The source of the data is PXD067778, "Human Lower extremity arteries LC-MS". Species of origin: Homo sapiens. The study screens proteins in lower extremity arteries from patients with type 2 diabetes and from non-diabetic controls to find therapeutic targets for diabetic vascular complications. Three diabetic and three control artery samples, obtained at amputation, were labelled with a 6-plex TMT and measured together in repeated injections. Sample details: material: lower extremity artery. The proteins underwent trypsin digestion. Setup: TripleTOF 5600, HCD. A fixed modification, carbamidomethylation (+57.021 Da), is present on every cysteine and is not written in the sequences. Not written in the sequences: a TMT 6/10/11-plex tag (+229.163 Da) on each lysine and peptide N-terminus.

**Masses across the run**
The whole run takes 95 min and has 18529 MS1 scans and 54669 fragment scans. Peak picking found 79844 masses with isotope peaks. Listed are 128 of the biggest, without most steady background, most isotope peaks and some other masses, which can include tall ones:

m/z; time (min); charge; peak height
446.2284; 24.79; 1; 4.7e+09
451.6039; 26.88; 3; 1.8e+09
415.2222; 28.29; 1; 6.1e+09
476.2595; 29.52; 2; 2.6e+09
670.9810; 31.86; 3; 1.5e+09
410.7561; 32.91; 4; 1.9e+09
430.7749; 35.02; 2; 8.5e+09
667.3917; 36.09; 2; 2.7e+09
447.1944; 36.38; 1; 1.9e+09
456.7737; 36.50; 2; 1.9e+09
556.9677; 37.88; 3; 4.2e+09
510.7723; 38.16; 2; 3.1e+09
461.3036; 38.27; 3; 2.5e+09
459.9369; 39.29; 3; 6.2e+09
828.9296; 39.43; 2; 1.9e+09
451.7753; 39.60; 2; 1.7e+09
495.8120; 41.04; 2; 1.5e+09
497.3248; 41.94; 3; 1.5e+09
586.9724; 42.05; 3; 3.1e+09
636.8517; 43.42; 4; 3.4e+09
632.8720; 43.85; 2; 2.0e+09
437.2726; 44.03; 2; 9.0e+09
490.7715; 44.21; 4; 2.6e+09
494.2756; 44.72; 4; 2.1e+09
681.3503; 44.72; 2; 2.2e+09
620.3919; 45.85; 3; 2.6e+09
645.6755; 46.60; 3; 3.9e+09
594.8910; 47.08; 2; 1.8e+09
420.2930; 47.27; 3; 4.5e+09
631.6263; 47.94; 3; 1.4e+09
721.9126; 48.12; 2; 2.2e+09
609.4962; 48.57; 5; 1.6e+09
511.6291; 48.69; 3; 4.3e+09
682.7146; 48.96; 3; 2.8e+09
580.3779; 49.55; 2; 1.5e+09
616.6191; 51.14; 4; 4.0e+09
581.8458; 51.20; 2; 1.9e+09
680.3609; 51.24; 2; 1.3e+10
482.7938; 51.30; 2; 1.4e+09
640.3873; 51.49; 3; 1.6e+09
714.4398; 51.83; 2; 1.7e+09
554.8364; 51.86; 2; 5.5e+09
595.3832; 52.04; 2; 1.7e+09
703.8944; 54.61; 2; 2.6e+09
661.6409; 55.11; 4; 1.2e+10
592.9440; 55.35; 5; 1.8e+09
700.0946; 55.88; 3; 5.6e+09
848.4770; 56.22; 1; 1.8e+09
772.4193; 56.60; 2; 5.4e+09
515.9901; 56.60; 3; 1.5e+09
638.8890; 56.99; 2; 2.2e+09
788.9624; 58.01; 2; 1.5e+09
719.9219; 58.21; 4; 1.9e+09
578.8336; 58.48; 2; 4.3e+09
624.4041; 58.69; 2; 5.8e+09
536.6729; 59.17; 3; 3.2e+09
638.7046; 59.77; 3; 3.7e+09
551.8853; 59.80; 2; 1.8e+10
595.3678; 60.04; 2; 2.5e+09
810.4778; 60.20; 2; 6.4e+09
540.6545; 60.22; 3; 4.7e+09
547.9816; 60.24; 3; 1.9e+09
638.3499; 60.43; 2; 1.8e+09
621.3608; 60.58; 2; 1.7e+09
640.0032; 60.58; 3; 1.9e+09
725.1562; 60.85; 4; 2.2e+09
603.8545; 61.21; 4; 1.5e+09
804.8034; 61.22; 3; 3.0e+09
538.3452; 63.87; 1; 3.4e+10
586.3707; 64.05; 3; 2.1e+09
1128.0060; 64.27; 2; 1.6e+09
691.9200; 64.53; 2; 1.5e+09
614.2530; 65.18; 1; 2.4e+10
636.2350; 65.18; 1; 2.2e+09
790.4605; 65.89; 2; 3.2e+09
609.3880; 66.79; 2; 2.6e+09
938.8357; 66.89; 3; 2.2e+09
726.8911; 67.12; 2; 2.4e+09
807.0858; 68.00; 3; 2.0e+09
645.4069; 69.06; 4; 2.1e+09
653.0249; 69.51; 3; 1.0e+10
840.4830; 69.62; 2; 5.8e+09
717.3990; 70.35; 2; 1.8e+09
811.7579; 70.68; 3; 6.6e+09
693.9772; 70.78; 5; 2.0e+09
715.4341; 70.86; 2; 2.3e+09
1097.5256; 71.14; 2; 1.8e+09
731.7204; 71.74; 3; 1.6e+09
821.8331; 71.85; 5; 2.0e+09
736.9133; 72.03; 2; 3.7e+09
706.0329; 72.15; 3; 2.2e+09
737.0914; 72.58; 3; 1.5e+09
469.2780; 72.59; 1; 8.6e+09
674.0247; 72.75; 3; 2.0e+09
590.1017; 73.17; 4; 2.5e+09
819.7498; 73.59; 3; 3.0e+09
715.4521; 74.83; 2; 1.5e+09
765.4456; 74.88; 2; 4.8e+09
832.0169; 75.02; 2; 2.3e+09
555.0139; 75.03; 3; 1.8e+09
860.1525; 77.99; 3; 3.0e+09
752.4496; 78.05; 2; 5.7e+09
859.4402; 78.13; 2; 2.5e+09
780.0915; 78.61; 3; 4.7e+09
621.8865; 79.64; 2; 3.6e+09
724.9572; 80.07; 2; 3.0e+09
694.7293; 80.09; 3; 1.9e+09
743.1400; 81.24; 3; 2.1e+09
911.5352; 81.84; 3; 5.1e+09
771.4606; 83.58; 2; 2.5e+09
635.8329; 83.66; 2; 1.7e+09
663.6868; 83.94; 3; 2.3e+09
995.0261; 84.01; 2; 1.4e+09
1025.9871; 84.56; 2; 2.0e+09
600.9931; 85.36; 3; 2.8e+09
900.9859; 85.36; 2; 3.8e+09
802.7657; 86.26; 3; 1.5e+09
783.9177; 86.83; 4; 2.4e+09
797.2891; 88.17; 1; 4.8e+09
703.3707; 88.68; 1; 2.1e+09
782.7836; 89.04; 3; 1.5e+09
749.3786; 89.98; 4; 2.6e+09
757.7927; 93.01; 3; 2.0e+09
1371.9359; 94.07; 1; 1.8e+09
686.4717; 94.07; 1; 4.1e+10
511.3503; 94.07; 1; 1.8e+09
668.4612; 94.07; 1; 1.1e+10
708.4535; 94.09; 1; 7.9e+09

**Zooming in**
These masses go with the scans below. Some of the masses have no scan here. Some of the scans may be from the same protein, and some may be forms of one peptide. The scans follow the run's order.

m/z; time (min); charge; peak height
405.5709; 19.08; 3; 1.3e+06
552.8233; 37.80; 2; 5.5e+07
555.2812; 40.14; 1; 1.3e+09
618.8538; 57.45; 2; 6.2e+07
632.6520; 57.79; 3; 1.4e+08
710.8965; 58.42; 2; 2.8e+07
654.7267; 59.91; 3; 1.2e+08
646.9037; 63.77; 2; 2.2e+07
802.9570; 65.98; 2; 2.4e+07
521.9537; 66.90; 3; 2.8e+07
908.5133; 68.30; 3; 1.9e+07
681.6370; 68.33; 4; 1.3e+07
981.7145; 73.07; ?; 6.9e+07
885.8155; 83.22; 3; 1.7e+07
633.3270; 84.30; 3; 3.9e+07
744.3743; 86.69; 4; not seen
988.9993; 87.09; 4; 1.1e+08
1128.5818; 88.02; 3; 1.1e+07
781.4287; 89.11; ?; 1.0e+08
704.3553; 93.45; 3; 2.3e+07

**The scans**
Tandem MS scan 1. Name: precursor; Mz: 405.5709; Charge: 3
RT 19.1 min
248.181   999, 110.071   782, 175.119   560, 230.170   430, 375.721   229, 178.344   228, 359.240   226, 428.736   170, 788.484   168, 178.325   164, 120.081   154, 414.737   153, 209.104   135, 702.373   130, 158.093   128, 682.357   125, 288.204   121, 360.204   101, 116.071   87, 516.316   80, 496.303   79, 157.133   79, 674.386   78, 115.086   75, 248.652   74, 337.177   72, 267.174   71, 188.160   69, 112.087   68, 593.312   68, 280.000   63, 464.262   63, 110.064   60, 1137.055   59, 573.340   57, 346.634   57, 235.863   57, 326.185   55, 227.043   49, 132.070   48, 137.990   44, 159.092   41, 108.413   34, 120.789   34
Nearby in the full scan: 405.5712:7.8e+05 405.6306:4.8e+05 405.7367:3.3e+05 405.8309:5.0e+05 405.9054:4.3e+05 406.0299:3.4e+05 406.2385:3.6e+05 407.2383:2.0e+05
Putative IDs:
* FRGEHALR (prob. 99%)
Source protein: NADH dehydrogenase [ubiquinone] iron-sulfur protein 8, mitochondrial (NDUFS8, O00217)
Peaks accounted for: 110.071 = H immonium | 112.087 = R-NH3 immonium | 120.081 = F immonium | 158.093 = y1-NH3 | 175.119 = y1 | 209.104 = HA internal | 230.170 = cleaved tag | 248.652 = y4 2+ | 267.174 = b2 2+ | 288.204 = y2 | 359.240 = y3 | 360.204 = b4 2+ | 428.736 = b5 2+ | 464.262 = b6 2+ | 496.303 = y4 | 516.316 = b2-NH3 | 573.340 = b3-NH3 | 682.357 = y6 | 702.373 = b4-NH3

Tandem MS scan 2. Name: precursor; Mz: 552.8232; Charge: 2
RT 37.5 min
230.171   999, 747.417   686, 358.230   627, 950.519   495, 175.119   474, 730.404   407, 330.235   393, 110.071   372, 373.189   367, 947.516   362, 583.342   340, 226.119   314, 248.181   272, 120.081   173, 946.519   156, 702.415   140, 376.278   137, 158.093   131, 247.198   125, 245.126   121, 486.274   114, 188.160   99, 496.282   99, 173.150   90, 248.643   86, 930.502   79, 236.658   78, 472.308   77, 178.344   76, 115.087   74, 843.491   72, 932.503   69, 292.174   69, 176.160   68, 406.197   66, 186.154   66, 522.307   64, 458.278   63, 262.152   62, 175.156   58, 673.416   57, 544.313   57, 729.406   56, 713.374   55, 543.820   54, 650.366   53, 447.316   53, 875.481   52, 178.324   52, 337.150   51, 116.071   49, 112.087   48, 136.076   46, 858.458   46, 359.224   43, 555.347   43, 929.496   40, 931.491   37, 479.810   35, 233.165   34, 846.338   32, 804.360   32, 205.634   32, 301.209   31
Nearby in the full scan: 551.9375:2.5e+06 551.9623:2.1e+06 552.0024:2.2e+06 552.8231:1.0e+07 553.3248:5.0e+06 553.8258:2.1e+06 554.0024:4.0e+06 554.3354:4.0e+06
Putative IDs:
* QPQFISR (prob. 99%)
Source protein: Vitronectin (VTN, P04004) (or a close relative)
Peaks accounted for: 112.087 = R-NH3 immonium | 120.081 = F immonium | 158.093 = y1-NH3 | 175.119 = y1 | 230.171 = cleaved tag | 245.126 = y2-NH3 | 262.152 = y2 | 330.235 = a1 | 358.230 = b1 | 373.189 = PQF internal | 486.274 = PQFI internal | 522.307 = y4 | 543.820 = prec-H2O 2+ | 544.313 = prec-NH3 2+ | 555.347 = a3 | 583.342 = b3 | 650.366 = y5 | 702.415 = a4 | 729.406 = y6-H2O | 730.404 = b4 | 747.417 = y6 | 843.491 = b5

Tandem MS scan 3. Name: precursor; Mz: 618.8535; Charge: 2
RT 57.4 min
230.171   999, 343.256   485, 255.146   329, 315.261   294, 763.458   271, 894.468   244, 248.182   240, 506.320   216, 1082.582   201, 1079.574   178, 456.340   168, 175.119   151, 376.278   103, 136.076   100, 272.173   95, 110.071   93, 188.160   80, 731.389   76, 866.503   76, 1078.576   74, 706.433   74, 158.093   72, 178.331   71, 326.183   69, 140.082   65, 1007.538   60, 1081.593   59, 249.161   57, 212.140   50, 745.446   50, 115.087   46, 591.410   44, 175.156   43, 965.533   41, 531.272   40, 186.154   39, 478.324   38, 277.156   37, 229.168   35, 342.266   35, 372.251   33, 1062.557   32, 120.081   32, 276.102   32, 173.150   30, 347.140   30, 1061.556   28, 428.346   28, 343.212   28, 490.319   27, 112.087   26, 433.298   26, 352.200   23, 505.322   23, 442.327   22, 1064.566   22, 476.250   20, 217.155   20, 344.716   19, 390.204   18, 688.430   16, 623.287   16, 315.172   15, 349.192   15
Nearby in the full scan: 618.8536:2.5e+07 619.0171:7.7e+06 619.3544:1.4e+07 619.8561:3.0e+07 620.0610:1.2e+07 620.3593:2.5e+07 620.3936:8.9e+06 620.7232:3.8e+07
Putative IDs:
* IYISGMAPR (prob. 99%)
Source protein: Vitronectin (VTN, P04004)
Peaks accounted for: 112.087 = R-NH3 immonium | 136.076 = Y immonium | 158.093 = y1-NH3 | 175.119 = y1 | 230.171 = cleaved tag | 249.161 = YI-CO internal | 255.146 = y2-NH3 | 272.173 = y2 | 276.102 = SGM internal | 277.156 = YI internal | 315.261 = a1 | 326.183 = y3-NH3 | 343.212 = y3 | 343.256 = b1 | 347.140 = SGMA internal | 478.324 = a2 | 506.320 = b2 | 531.272 = y5 | 591.410 = a3 | 688.430 = b4-H2O | 706.433 = b4 | 731.389 = y7 | 745.446 = b5-H2O | 763.458 = b5 | 965.533 = b7

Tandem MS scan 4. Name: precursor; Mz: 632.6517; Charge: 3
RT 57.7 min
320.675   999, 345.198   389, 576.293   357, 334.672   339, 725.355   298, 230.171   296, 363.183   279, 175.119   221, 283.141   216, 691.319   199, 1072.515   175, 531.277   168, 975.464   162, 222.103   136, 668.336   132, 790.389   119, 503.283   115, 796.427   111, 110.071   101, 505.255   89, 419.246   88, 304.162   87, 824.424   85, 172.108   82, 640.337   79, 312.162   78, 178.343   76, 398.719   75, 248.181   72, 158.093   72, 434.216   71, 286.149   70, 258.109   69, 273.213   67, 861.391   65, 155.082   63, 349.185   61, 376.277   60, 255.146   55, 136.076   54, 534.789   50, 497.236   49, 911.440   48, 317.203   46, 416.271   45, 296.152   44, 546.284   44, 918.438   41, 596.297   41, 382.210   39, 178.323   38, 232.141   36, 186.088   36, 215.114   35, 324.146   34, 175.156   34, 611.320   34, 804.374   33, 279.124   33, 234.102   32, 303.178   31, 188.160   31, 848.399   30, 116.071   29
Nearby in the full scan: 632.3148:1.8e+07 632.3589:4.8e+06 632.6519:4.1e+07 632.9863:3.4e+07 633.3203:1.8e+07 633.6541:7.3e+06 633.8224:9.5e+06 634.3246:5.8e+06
Putative IDs:
* DWHGVPGQVDAAMAGR (prob. 99%)
Source protein: Vitronectin (VTN, P04004)
Peaks accounted for: 110.071 = H immonium | 155.082 = PG internal | 158.093 = y1-NH3 | 175.119 = y1 | 186.088 = GQ internal | 215.114 = y2-NH3 | 230.171 = cleaved tag | 232.141 = y2 | 258.109 = DAA internal | 283.141 = PGQ internal | 286.149 = y3-NH3 | 296.152 = WH-CO internal | 303.178 = y3 | 317.203 = a1 | 324.146 = WH internal | 334.672 = b3 2+ | 345.198 = b1 | 363.183 = b4 2+ | 382.210 = VPGQ internal | 434.216 = y4 | 497.236 = PGQVD internal | 503.283 = a2 | 505.255 = y5 | 531.277 = b2 | 576.293 = y6 | 640.337 = a3 | 668.336 = b3 | 691.319 = y7 | 725.355 = b4 | 790.389 = y8 | 796.427 = a5 | 824.424 = b5 | 918.438 = y9 | 975.464 = y10 | 1072.515 = y11

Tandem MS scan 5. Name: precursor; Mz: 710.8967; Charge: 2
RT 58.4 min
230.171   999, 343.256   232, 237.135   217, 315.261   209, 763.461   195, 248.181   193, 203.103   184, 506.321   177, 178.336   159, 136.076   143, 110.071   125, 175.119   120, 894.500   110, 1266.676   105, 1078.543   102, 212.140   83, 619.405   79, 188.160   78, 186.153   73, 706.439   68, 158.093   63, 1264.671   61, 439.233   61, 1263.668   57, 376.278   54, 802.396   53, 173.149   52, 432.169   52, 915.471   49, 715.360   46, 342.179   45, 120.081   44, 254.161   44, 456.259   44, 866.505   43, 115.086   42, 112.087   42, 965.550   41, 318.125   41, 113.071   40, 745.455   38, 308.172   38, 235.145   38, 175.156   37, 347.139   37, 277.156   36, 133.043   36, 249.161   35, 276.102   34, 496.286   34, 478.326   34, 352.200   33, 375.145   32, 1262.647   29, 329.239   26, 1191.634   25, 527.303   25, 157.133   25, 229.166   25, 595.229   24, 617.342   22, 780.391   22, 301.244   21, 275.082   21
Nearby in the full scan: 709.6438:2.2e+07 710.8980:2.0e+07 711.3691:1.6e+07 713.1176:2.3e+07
Relative to scan 3, the neutral mass is about 184.09 Da heavier. The peaks in common include that scan's b1, b2, b4, b5 and b7. Moved by the same mass: that scan's y2 to 456.259 (y4 here), y3 to 527.303 (y5 here), y5 to 715.360 (y7 here), y7 to 915.471 (y9 here).
Putative IDs:
* IYISGMAPRPS (prob. 99%)
Source protein: Vitronectin (VTN, P04004)
Peaks accounted for: 112.087 = R-NH3 immonium | 136.076 = Y immonium | 203.103 = y2 | 230.171 = cleaved tag | 276.102 = SGM internal | 315.261 = a1 | 342.179 = y3-NH3 | 343.256 = b1 | 347.139 = SGMA internal | 439.233 = y4-NH3 | 456.259 = y4 | 478.326 = a2 | 506.321 = b2 | 527.303 = y5 | 619.405 = b3 | 706.439 = b4 | 715.360 = y7 | 745.455 = b5-H2O | 763.461 = b5 | 802.396 = y8 | 866.505 = a6 | 894.500 = b6 | 915.471 = y9 | 965.550 = b7 | 1078.543 = y10

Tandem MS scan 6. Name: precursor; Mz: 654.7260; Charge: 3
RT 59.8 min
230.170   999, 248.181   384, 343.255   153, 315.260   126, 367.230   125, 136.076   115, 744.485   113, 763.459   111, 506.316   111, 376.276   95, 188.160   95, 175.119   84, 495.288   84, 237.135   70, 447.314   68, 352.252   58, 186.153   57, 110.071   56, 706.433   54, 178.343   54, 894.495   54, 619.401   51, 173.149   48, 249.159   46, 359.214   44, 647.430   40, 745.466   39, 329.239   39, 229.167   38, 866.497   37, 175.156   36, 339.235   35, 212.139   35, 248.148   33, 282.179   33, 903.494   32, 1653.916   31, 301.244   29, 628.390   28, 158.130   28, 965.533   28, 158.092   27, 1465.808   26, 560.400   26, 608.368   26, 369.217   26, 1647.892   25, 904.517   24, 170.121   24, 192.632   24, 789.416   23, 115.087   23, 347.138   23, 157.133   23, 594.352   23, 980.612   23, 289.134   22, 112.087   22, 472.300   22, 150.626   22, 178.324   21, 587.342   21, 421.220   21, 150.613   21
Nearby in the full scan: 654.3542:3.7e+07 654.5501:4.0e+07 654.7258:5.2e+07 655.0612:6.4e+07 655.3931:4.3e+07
Against scan 5, the neutral mass is about 541.38 Da heavier. Shared peaks include scan 5's b1, b2, b3, b4, b5, b6 and b7. Moved by the same mass: that scan's y2 to 744.485 (y5 here).
Putative IDs:
* IYISGMAPRPSLAK (prob. 99%)
Source protein: Vitronectin (VTN, P04004)
Peaks accounted for: 112.087 = R-NH3 immonium | 136.076 = Y immonium | 230.170 = cleaved tag | 315.260 = a1 | 343.255 = b1 | 347.138 = SGMA internal | 369.217 = PSLA internal | 376.276 = y1 | 447.314 = y2 | 506.316 = b2 | 560.400 = y3 | 619.401 = b3 | 647.430 = y4 | 706.433 = b4 | 744.485 = y5 | 763.459 = b5 | 866.497 = a6 | 894.495 = b6 | 965.533 = b7 | 980.612 = y7-NH3

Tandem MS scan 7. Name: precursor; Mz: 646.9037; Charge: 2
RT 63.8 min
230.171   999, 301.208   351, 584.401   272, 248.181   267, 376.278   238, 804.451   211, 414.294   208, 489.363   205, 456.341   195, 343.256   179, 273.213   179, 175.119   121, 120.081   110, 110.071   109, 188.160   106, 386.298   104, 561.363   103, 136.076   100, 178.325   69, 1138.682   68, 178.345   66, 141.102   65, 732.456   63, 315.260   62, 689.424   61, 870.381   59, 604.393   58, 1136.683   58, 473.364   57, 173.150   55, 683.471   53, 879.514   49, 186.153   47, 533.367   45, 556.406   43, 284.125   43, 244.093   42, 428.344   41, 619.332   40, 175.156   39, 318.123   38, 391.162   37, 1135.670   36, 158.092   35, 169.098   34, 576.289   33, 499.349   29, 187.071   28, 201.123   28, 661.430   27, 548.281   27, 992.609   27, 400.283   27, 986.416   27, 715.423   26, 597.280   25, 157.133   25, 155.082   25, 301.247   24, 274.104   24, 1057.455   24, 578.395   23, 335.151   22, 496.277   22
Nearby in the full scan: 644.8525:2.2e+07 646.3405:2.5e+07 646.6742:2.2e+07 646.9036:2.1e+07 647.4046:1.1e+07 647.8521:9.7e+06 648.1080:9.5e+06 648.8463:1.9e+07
Putative IDs:
* ALFQDIK (prob. 99%)
Source protein: Ferritin light chain (FTL, P02792)
Peaks accounted for: 120.081 = F immonium | 230.171 = cleaved tag | 273.213 = a1 | 301.208 = b1 | 376.278 = y1 | 386.298 = a2 | 391.162 = FQD internal | 414.294 = b2 | 489.363 = y2 | 533.367 = a3 | 561.363 = b3 | 604.393 = y3 | 661.430 = a4 | 689.424 = b4 | 715.423 = y4-NH3 | 732.456 = y4 | 804.451 = b5 | 879.514 = y5 | 992.609 = y6

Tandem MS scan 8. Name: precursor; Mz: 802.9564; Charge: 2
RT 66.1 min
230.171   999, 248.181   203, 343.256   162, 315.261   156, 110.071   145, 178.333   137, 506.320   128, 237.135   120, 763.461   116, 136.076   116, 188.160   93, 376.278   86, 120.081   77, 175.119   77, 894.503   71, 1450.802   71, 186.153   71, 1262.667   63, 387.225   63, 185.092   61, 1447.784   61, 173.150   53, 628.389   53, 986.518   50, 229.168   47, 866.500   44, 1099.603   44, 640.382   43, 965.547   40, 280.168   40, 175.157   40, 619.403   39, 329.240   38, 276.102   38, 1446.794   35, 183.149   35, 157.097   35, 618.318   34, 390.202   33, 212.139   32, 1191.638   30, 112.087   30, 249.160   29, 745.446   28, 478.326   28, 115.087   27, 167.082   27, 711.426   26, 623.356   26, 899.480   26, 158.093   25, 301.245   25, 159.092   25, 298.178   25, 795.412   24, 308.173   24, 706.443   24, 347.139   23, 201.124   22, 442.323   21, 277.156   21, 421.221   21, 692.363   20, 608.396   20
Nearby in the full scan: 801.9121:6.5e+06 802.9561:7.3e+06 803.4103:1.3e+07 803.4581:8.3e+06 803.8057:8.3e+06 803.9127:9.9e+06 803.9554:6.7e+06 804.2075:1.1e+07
Relative to scan 5, the neutral mass is about 184.12 Da heavier. The peaks in common include that scan's b1, b2, b3, b4, b5, b6 and b7. Moved by the same mass: that scan's y2 to 387.225 (y4 here), y4 to 640.382 (y6 here), y5 to 711.426 (y7 here), y7 to 899.480 (y9 here), y8 to 986.518 (y10 here).
Putative IDs:
* IYISGMAPRPSLA (prob. 99%)
Source protein: Vitronectin (VTN, P04004)
Peaks accounted for: 112.087 = R-NH3 immonium | 136.076 = Y immonium | 230.171 = cleaved tag | 276.102 = SGM internal | 280.168 = PSL-H2O internal | 298.178 = PSL internal | 315.261 = a1 | 343.256 = b1 | 347.139 = SGMA internal | 387.225 = y4 | 478.326 = a2 | 506.320 = b2 | 619.403 = b3 | 623.356 = y6-NH3 | 640.382 = y6 | 706.443 = b4 | 711.426 = y7 | 745.446 = b5-H2O | 763.461 = b5 | 894.503 = b6 | 899.480 = y9 | 965.547 = b7 | 986.518 = y10 | 1099.603 = y11 | 1262.667 = y12

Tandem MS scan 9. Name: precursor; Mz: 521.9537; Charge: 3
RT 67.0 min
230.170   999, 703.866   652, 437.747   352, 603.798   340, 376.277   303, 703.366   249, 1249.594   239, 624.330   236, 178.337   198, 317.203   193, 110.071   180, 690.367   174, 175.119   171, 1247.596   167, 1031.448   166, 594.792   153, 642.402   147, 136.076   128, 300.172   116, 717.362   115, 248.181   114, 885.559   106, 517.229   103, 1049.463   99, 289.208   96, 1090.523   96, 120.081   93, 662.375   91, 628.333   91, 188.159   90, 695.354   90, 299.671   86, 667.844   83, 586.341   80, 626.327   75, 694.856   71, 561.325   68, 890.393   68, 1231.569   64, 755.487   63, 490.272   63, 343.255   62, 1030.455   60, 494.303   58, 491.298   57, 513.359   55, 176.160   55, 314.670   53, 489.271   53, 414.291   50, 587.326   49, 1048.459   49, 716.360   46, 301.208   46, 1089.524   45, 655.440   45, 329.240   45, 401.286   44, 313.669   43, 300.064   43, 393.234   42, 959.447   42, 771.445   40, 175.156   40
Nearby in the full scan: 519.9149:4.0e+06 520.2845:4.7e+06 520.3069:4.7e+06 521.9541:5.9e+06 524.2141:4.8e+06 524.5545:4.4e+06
Putative IDs: unidentified

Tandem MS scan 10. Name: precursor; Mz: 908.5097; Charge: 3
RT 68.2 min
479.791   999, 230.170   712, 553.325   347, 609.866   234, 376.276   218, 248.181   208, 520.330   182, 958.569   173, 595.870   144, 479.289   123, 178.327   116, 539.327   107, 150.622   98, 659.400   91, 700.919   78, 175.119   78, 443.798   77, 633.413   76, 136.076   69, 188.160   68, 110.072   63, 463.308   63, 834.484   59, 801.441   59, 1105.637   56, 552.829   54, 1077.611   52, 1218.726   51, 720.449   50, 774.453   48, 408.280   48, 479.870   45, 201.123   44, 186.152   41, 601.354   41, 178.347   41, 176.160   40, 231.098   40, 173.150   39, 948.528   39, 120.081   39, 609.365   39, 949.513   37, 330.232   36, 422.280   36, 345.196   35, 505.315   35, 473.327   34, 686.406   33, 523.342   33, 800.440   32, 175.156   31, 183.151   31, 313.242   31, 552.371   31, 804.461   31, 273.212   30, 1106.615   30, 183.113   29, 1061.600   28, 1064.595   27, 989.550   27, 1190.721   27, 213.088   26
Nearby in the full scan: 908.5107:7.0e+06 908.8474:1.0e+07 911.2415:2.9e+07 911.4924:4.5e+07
Putative IDs:
* QKGADFLVTEVENGGSLGSK (prob. 99%)
Source protein: Pyruvate kinase PKM (PKM, P14618)
Peaks accounted for: 120.081 = F immonium | 183.113 = VT-H2O internal | 201.123 = VT internal | 213.088 = TE-H2O internal | 230.170 = cleaved tag | 231.098 = TE internal | 330.232 = a1 | 376.276 = y1 | 422.280 = b4 2+ | 463.308 = y2 | 479.791 = b5 2+ | 520.330 = y3 | 553.325 = b6 2+ | 601.354 = b7-NH3 2+ | 609.866 = b7 2+ | 633.413 = y4 | 659.400 = b8 2+ | 700.919 = b9-H2O 2+ | 720.449 = y5 | 774.453 = b10 2+ | 801.441 = y14-NH3 2+ | 834.484 = y7 | 948.528 = y8 | 958.569 = b5 | 1105.637 = b6 | 1218.726 = b7

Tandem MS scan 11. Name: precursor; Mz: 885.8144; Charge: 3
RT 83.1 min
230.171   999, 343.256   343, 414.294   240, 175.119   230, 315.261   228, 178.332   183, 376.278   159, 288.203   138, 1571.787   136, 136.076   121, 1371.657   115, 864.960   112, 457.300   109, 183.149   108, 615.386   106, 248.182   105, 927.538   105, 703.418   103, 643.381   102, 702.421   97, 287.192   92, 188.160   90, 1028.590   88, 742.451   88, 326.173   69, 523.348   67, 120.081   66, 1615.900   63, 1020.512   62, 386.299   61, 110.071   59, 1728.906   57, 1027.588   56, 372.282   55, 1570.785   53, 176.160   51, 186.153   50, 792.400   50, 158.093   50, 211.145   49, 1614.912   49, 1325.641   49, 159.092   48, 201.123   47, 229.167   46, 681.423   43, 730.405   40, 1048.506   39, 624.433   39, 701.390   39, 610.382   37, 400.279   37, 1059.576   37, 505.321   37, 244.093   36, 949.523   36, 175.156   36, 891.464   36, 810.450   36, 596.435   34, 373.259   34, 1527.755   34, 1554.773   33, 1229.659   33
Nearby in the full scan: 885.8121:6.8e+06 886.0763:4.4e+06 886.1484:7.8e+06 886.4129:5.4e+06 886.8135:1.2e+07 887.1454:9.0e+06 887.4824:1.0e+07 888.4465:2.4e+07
Putative IDs:
* LAPITSDPTEATAVGAVEASFK with a sodium ion in place of a proton (+21.982 Da) (unlocalised) (prob. 90%)
Source protein: Pyruvate kinase PKM (PKM, P14618)
Peaks accounted for: 120.081 = F immonium | 230.171 = cleaved tag | 315.261 = a1 | 343.256 = b1 | 376.278 = y1 | 386.299 = a2 | 414.294 = b2 | 523.348 = y2 | 596.435 = a4 | 610.382 = y3 | 624.433 = b4 | 681.423 = y4 | 701.390 = y12 2+ | 864.960 = y15 2+ | 927.538 = b7 | 1059.576 = y8 | 1728.906 = y15

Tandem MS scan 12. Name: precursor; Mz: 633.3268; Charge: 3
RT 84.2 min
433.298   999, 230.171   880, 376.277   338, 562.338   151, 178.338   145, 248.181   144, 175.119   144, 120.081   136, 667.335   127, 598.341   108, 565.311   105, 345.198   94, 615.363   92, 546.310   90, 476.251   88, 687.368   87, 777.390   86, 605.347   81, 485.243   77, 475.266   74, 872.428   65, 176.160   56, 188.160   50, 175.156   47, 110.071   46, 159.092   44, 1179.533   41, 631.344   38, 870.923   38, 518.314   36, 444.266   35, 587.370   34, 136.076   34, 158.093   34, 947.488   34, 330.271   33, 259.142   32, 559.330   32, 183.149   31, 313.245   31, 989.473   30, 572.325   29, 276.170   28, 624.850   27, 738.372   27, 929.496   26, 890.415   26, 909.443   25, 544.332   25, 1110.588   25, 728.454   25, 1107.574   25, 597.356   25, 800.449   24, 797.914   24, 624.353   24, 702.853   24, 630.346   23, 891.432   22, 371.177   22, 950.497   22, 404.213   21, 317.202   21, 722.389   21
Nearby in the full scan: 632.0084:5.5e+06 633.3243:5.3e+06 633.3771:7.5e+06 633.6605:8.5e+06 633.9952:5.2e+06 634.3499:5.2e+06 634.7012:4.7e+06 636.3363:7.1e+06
Putative IDs:
* DVWGIEGPIDAAFTR + a sodium ion in place of a proton (+21.982 Da) (site open) (prob. 90%)
Source protein: Vitronectin (VTN, P04004)
Peaks accounted for: 120.081 = F immonium | 158.093 = y1-NH3 | 159.092 = W immonium | 175.119 = y1 | 230.171 = cleaved tag | 259.142 = y2-NH3 | 276.170 = y2 | 317.202 = a1 | 345.198 = b1 | 444.266 = b2 | 485.243 = y9 2+ | 565.311 = y5 | 630.346 = b3 | 687.368 = b4 | 777.390 = y14 2+ | 800.449 = b5 | 929.496 = b6

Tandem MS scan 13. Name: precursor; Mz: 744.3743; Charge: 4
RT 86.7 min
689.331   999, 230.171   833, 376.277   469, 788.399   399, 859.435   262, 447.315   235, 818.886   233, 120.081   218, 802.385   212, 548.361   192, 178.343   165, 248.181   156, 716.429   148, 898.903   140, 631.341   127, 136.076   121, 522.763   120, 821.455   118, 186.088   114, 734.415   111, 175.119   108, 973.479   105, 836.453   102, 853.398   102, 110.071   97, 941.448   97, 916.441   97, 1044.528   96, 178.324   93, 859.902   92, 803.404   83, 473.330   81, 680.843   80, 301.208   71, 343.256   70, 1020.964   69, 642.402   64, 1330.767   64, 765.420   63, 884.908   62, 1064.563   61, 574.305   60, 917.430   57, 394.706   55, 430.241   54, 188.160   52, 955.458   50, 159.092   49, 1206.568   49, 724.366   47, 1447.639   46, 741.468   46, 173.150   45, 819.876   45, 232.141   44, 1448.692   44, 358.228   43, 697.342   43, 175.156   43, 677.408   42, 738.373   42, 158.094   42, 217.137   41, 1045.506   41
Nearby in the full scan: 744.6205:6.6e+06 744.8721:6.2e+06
Putative IDs: no confident match

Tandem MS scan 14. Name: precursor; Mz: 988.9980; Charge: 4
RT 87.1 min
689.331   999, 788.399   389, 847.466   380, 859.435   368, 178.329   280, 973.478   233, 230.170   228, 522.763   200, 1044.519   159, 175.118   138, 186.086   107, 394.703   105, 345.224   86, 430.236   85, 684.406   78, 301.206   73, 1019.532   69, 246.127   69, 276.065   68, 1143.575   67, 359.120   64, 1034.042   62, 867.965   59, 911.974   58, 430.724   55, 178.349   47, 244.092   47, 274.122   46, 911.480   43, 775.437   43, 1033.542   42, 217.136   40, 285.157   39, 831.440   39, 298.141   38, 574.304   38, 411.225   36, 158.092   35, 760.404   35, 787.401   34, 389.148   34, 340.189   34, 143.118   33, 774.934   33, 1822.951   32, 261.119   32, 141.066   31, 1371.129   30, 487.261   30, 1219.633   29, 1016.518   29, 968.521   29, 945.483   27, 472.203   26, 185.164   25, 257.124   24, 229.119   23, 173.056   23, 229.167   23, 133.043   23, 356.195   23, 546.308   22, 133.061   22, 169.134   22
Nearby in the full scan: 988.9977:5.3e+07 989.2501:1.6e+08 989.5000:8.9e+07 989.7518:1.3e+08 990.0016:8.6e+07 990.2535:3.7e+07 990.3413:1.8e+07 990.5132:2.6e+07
Putative IDs:
* AEGSDVANAVLDGADCIMLSGETAKGDYPLEAVR (prob. 99%)
Source protein: Pyruvate kinase PKM (PKM, P14618)
Peaks accounted for: 133.043 = C(cam) immonium | 158.092 = y1-NH3 | 173.056 = DG internal | 175.118 = y1 | 186.086 = AN internal | 229.119 = LD internal | 230.170 = cleaved tag | 244.092 = DGA internal | 246.127 = CI-CO internal | 257.124 = ANA internal | 274.122 = CI internal | 276.065 = DC internal | 285.157 = VAN internal | 301.206 = b1 | 340.189 = PLE internal | 345.224 = y3 | 356.195 = VANA internal | 359.120 = DGAD internal | 389.148 = DCI internal | 411.225 = PLEA internal | 546.308 = a4 | 574.304 = b4 | 684.406 = y6 | 689.331 = b5 | 760.404 = a6 | 774.934 = y12 2+ | 775.437 = y12 2+ 13C | 788.399 = b6 | 831.440 = a7 | 847.466 = y7 | 859.435 = b7 | 867.965 = y14 2+ | 911.480 = y15 2+ | 911.974 = y15 2+ 13C | 945.483 = a8 | 973.478 = b8 | 1016.518 = a9 | 1033.542 = y17 2+ | 1034.042 = y17 2+ 13C | 1044.519 = b9 | 1143.575 = b10

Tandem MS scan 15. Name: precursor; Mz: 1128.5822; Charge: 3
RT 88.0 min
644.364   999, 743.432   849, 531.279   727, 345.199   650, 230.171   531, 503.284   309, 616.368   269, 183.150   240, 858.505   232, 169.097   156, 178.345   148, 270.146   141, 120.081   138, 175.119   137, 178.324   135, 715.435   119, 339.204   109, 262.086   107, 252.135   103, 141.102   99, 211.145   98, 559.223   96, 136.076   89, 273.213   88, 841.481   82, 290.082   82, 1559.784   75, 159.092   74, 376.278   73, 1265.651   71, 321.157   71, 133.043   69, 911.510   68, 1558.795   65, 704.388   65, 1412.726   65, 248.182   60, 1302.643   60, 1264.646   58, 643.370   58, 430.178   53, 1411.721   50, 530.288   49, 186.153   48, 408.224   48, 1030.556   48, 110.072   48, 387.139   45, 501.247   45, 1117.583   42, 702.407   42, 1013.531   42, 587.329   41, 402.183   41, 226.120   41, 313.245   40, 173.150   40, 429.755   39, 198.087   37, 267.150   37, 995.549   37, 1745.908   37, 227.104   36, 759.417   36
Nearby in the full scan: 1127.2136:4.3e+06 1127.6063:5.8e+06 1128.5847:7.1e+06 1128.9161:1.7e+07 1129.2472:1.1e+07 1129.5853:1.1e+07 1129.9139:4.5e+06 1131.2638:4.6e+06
Putative IDs:
* DWLVPATCEPIQSVFFFSGDKYYR (prob. 99%)
Source protein: Vitronectin (VTN, P04004)
Peaks accounted for: 120.081 = F immonium | 133.043 = C(cam) immonium | 136.076 = Y immonium | 141.102 = PA-CO internal | 159.092 = W immonium | 169.097 = PA internal | 175.119 = y1 | 183.150 = PI-CO internal | 211.145 = PI internal | 227.104 = EP internal | 230.171 = cleaved tag | 252.135 = PAT-H2O internal | 262.086 = TC internal | 270.146 = PAT internal | 290.082 = CE internal | 321.157 = y2-NH3 | 339.204 = PIQ internal | 345.199 = b1 | 429.755 = y4 2+ | 430.178 = PATC internal | 501.247 = y3 | 503.284 = a2 | 531.279 = b2 | 559.223 = PATCE internal | 616.368 = a3 | 644.364 = b3 | 715.435 = a4 | 743.432 = b4 | 841.481 = y4-NH3 | 858.505 = y4 | 911.510 = b6 | 1013.531 = y6-NH3 | 1030.556 = y6 | 1117.583 = y7 | 1264.646 = y8 | 1265.651 = y8 13C | 1411.721 = y9 | 1412.726 = y9 13C | 1558.795 = y10

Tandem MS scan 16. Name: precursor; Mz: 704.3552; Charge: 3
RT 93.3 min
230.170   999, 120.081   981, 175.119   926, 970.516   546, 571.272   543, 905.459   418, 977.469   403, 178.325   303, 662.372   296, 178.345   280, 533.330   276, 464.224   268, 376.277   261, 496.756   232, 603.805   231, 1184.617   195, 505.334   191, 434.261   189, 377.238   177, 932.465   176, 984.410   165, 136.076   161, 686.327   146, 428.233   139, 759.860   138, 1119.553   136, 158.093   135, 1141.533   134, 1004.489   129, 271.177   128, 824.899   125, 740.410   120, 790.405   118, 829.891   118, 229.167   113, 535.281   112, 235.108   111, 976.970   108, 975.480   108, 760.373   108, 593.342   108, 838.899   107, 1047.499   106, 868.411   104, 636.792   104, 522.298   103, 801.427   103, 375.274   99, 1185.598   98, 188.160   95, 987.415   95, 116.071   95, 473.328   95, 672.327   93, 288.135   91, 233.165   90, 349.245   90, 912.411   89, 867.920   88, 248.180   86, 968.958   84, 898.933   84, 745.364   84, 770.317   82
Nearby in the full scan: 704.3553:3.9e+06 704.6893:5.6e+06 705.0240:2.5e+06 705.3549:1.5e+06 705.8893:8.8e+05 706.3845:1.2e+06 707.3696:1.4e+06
Putative IDs:
* FGVEQDVDMVFASFIR with a sodium ion in place of a proton (+21.982 Da); the site is not settled (prob. 90%)
Source protein: Pyruvate kinase PKM (PKM, P14618)
Peaks accounted for: 120.081 = F immonium | 158.093 = y1-NH3 | 175.119 = y1 | 230.170 = cleaved tag | 271.177 = y2-NH3 | 349.245 = a1 | 377.238 = b1 | 434.261 = b2 | 505.334 = a3 | 522.298 = y4 | 533.330 = b3 | 593.342 = y5 | 662.372 = b4 | 740.410 = y6 | 867.920 = y15 2+ | 970.516 = y8 | 1141.533 = b8 | 1184.617 = y10

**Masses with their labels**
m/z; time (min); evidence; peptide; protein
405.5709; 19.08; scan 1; FRGEHALR; NDUFS8
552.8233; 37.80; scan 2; QPQFISR; VTN (or a close relative)
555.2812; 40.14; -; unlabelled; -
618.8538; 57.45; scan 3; IYISGMAPR; VTN
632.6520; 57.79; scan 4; DWHGVPGQVDAAMAGR; VTN
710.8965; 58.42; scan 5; IYISGMAPRPS; VTN
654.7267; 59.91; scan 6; IYISGMAPRPSLAK; VTN
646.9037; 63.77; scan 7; ALFQDIK; FTL
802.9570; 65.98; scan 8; IYISGMAPRPSLA; VTN
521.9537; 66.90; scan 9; unlabelled; -
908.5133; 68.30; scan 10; QKGADFLVTEVENGGSLGSK; PKM
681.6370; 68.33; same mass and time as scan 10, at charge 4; QKGADFLVTEVENGGSLGSK; PKM
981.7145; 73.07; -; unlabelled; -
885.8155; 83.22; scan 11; LAPITSDPTEATAVGAVEASFK with a sodium ion in place of a proton (+21.982 Da); the site is not settled; PKM
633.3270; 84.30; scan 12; DVWGIEGPIDAAFTR with a sodium ion in place of a proton (+21.982 Da); the site is not settled; VTN
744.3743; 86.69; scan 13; unlabelled; -
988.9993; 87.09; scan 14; AEGSDVANAVLDGADCIMLSGETAKGDYPLEAVR; PKM
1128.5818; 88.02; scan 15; DWLVPATCEPIQSVFFFSGDKYYR; VTN
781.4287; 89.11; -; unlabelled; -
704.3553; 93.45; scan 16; FGVEQDVDMVFASFIR plus a sodium ion in place of a proton (+21.982 Da), site not determined; PKM

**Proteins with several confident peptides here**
- Scans 2, 3, 4, 5, 6, 8, 12 and 15: 8 peptides of Vitronectin (VTN, P04004). These scans cover residues 198-212, 331-367 and 423-446 of its 478 residues. 1 of the peptides could also come from a close relative.
- Scans 10, 11, 14 and 16: 4 peptides of Pyruvate kinase PKM (PKM, P14618). These scans cover residues 187-206, 231-246, 343-376 and 401-422 of its 531 residues.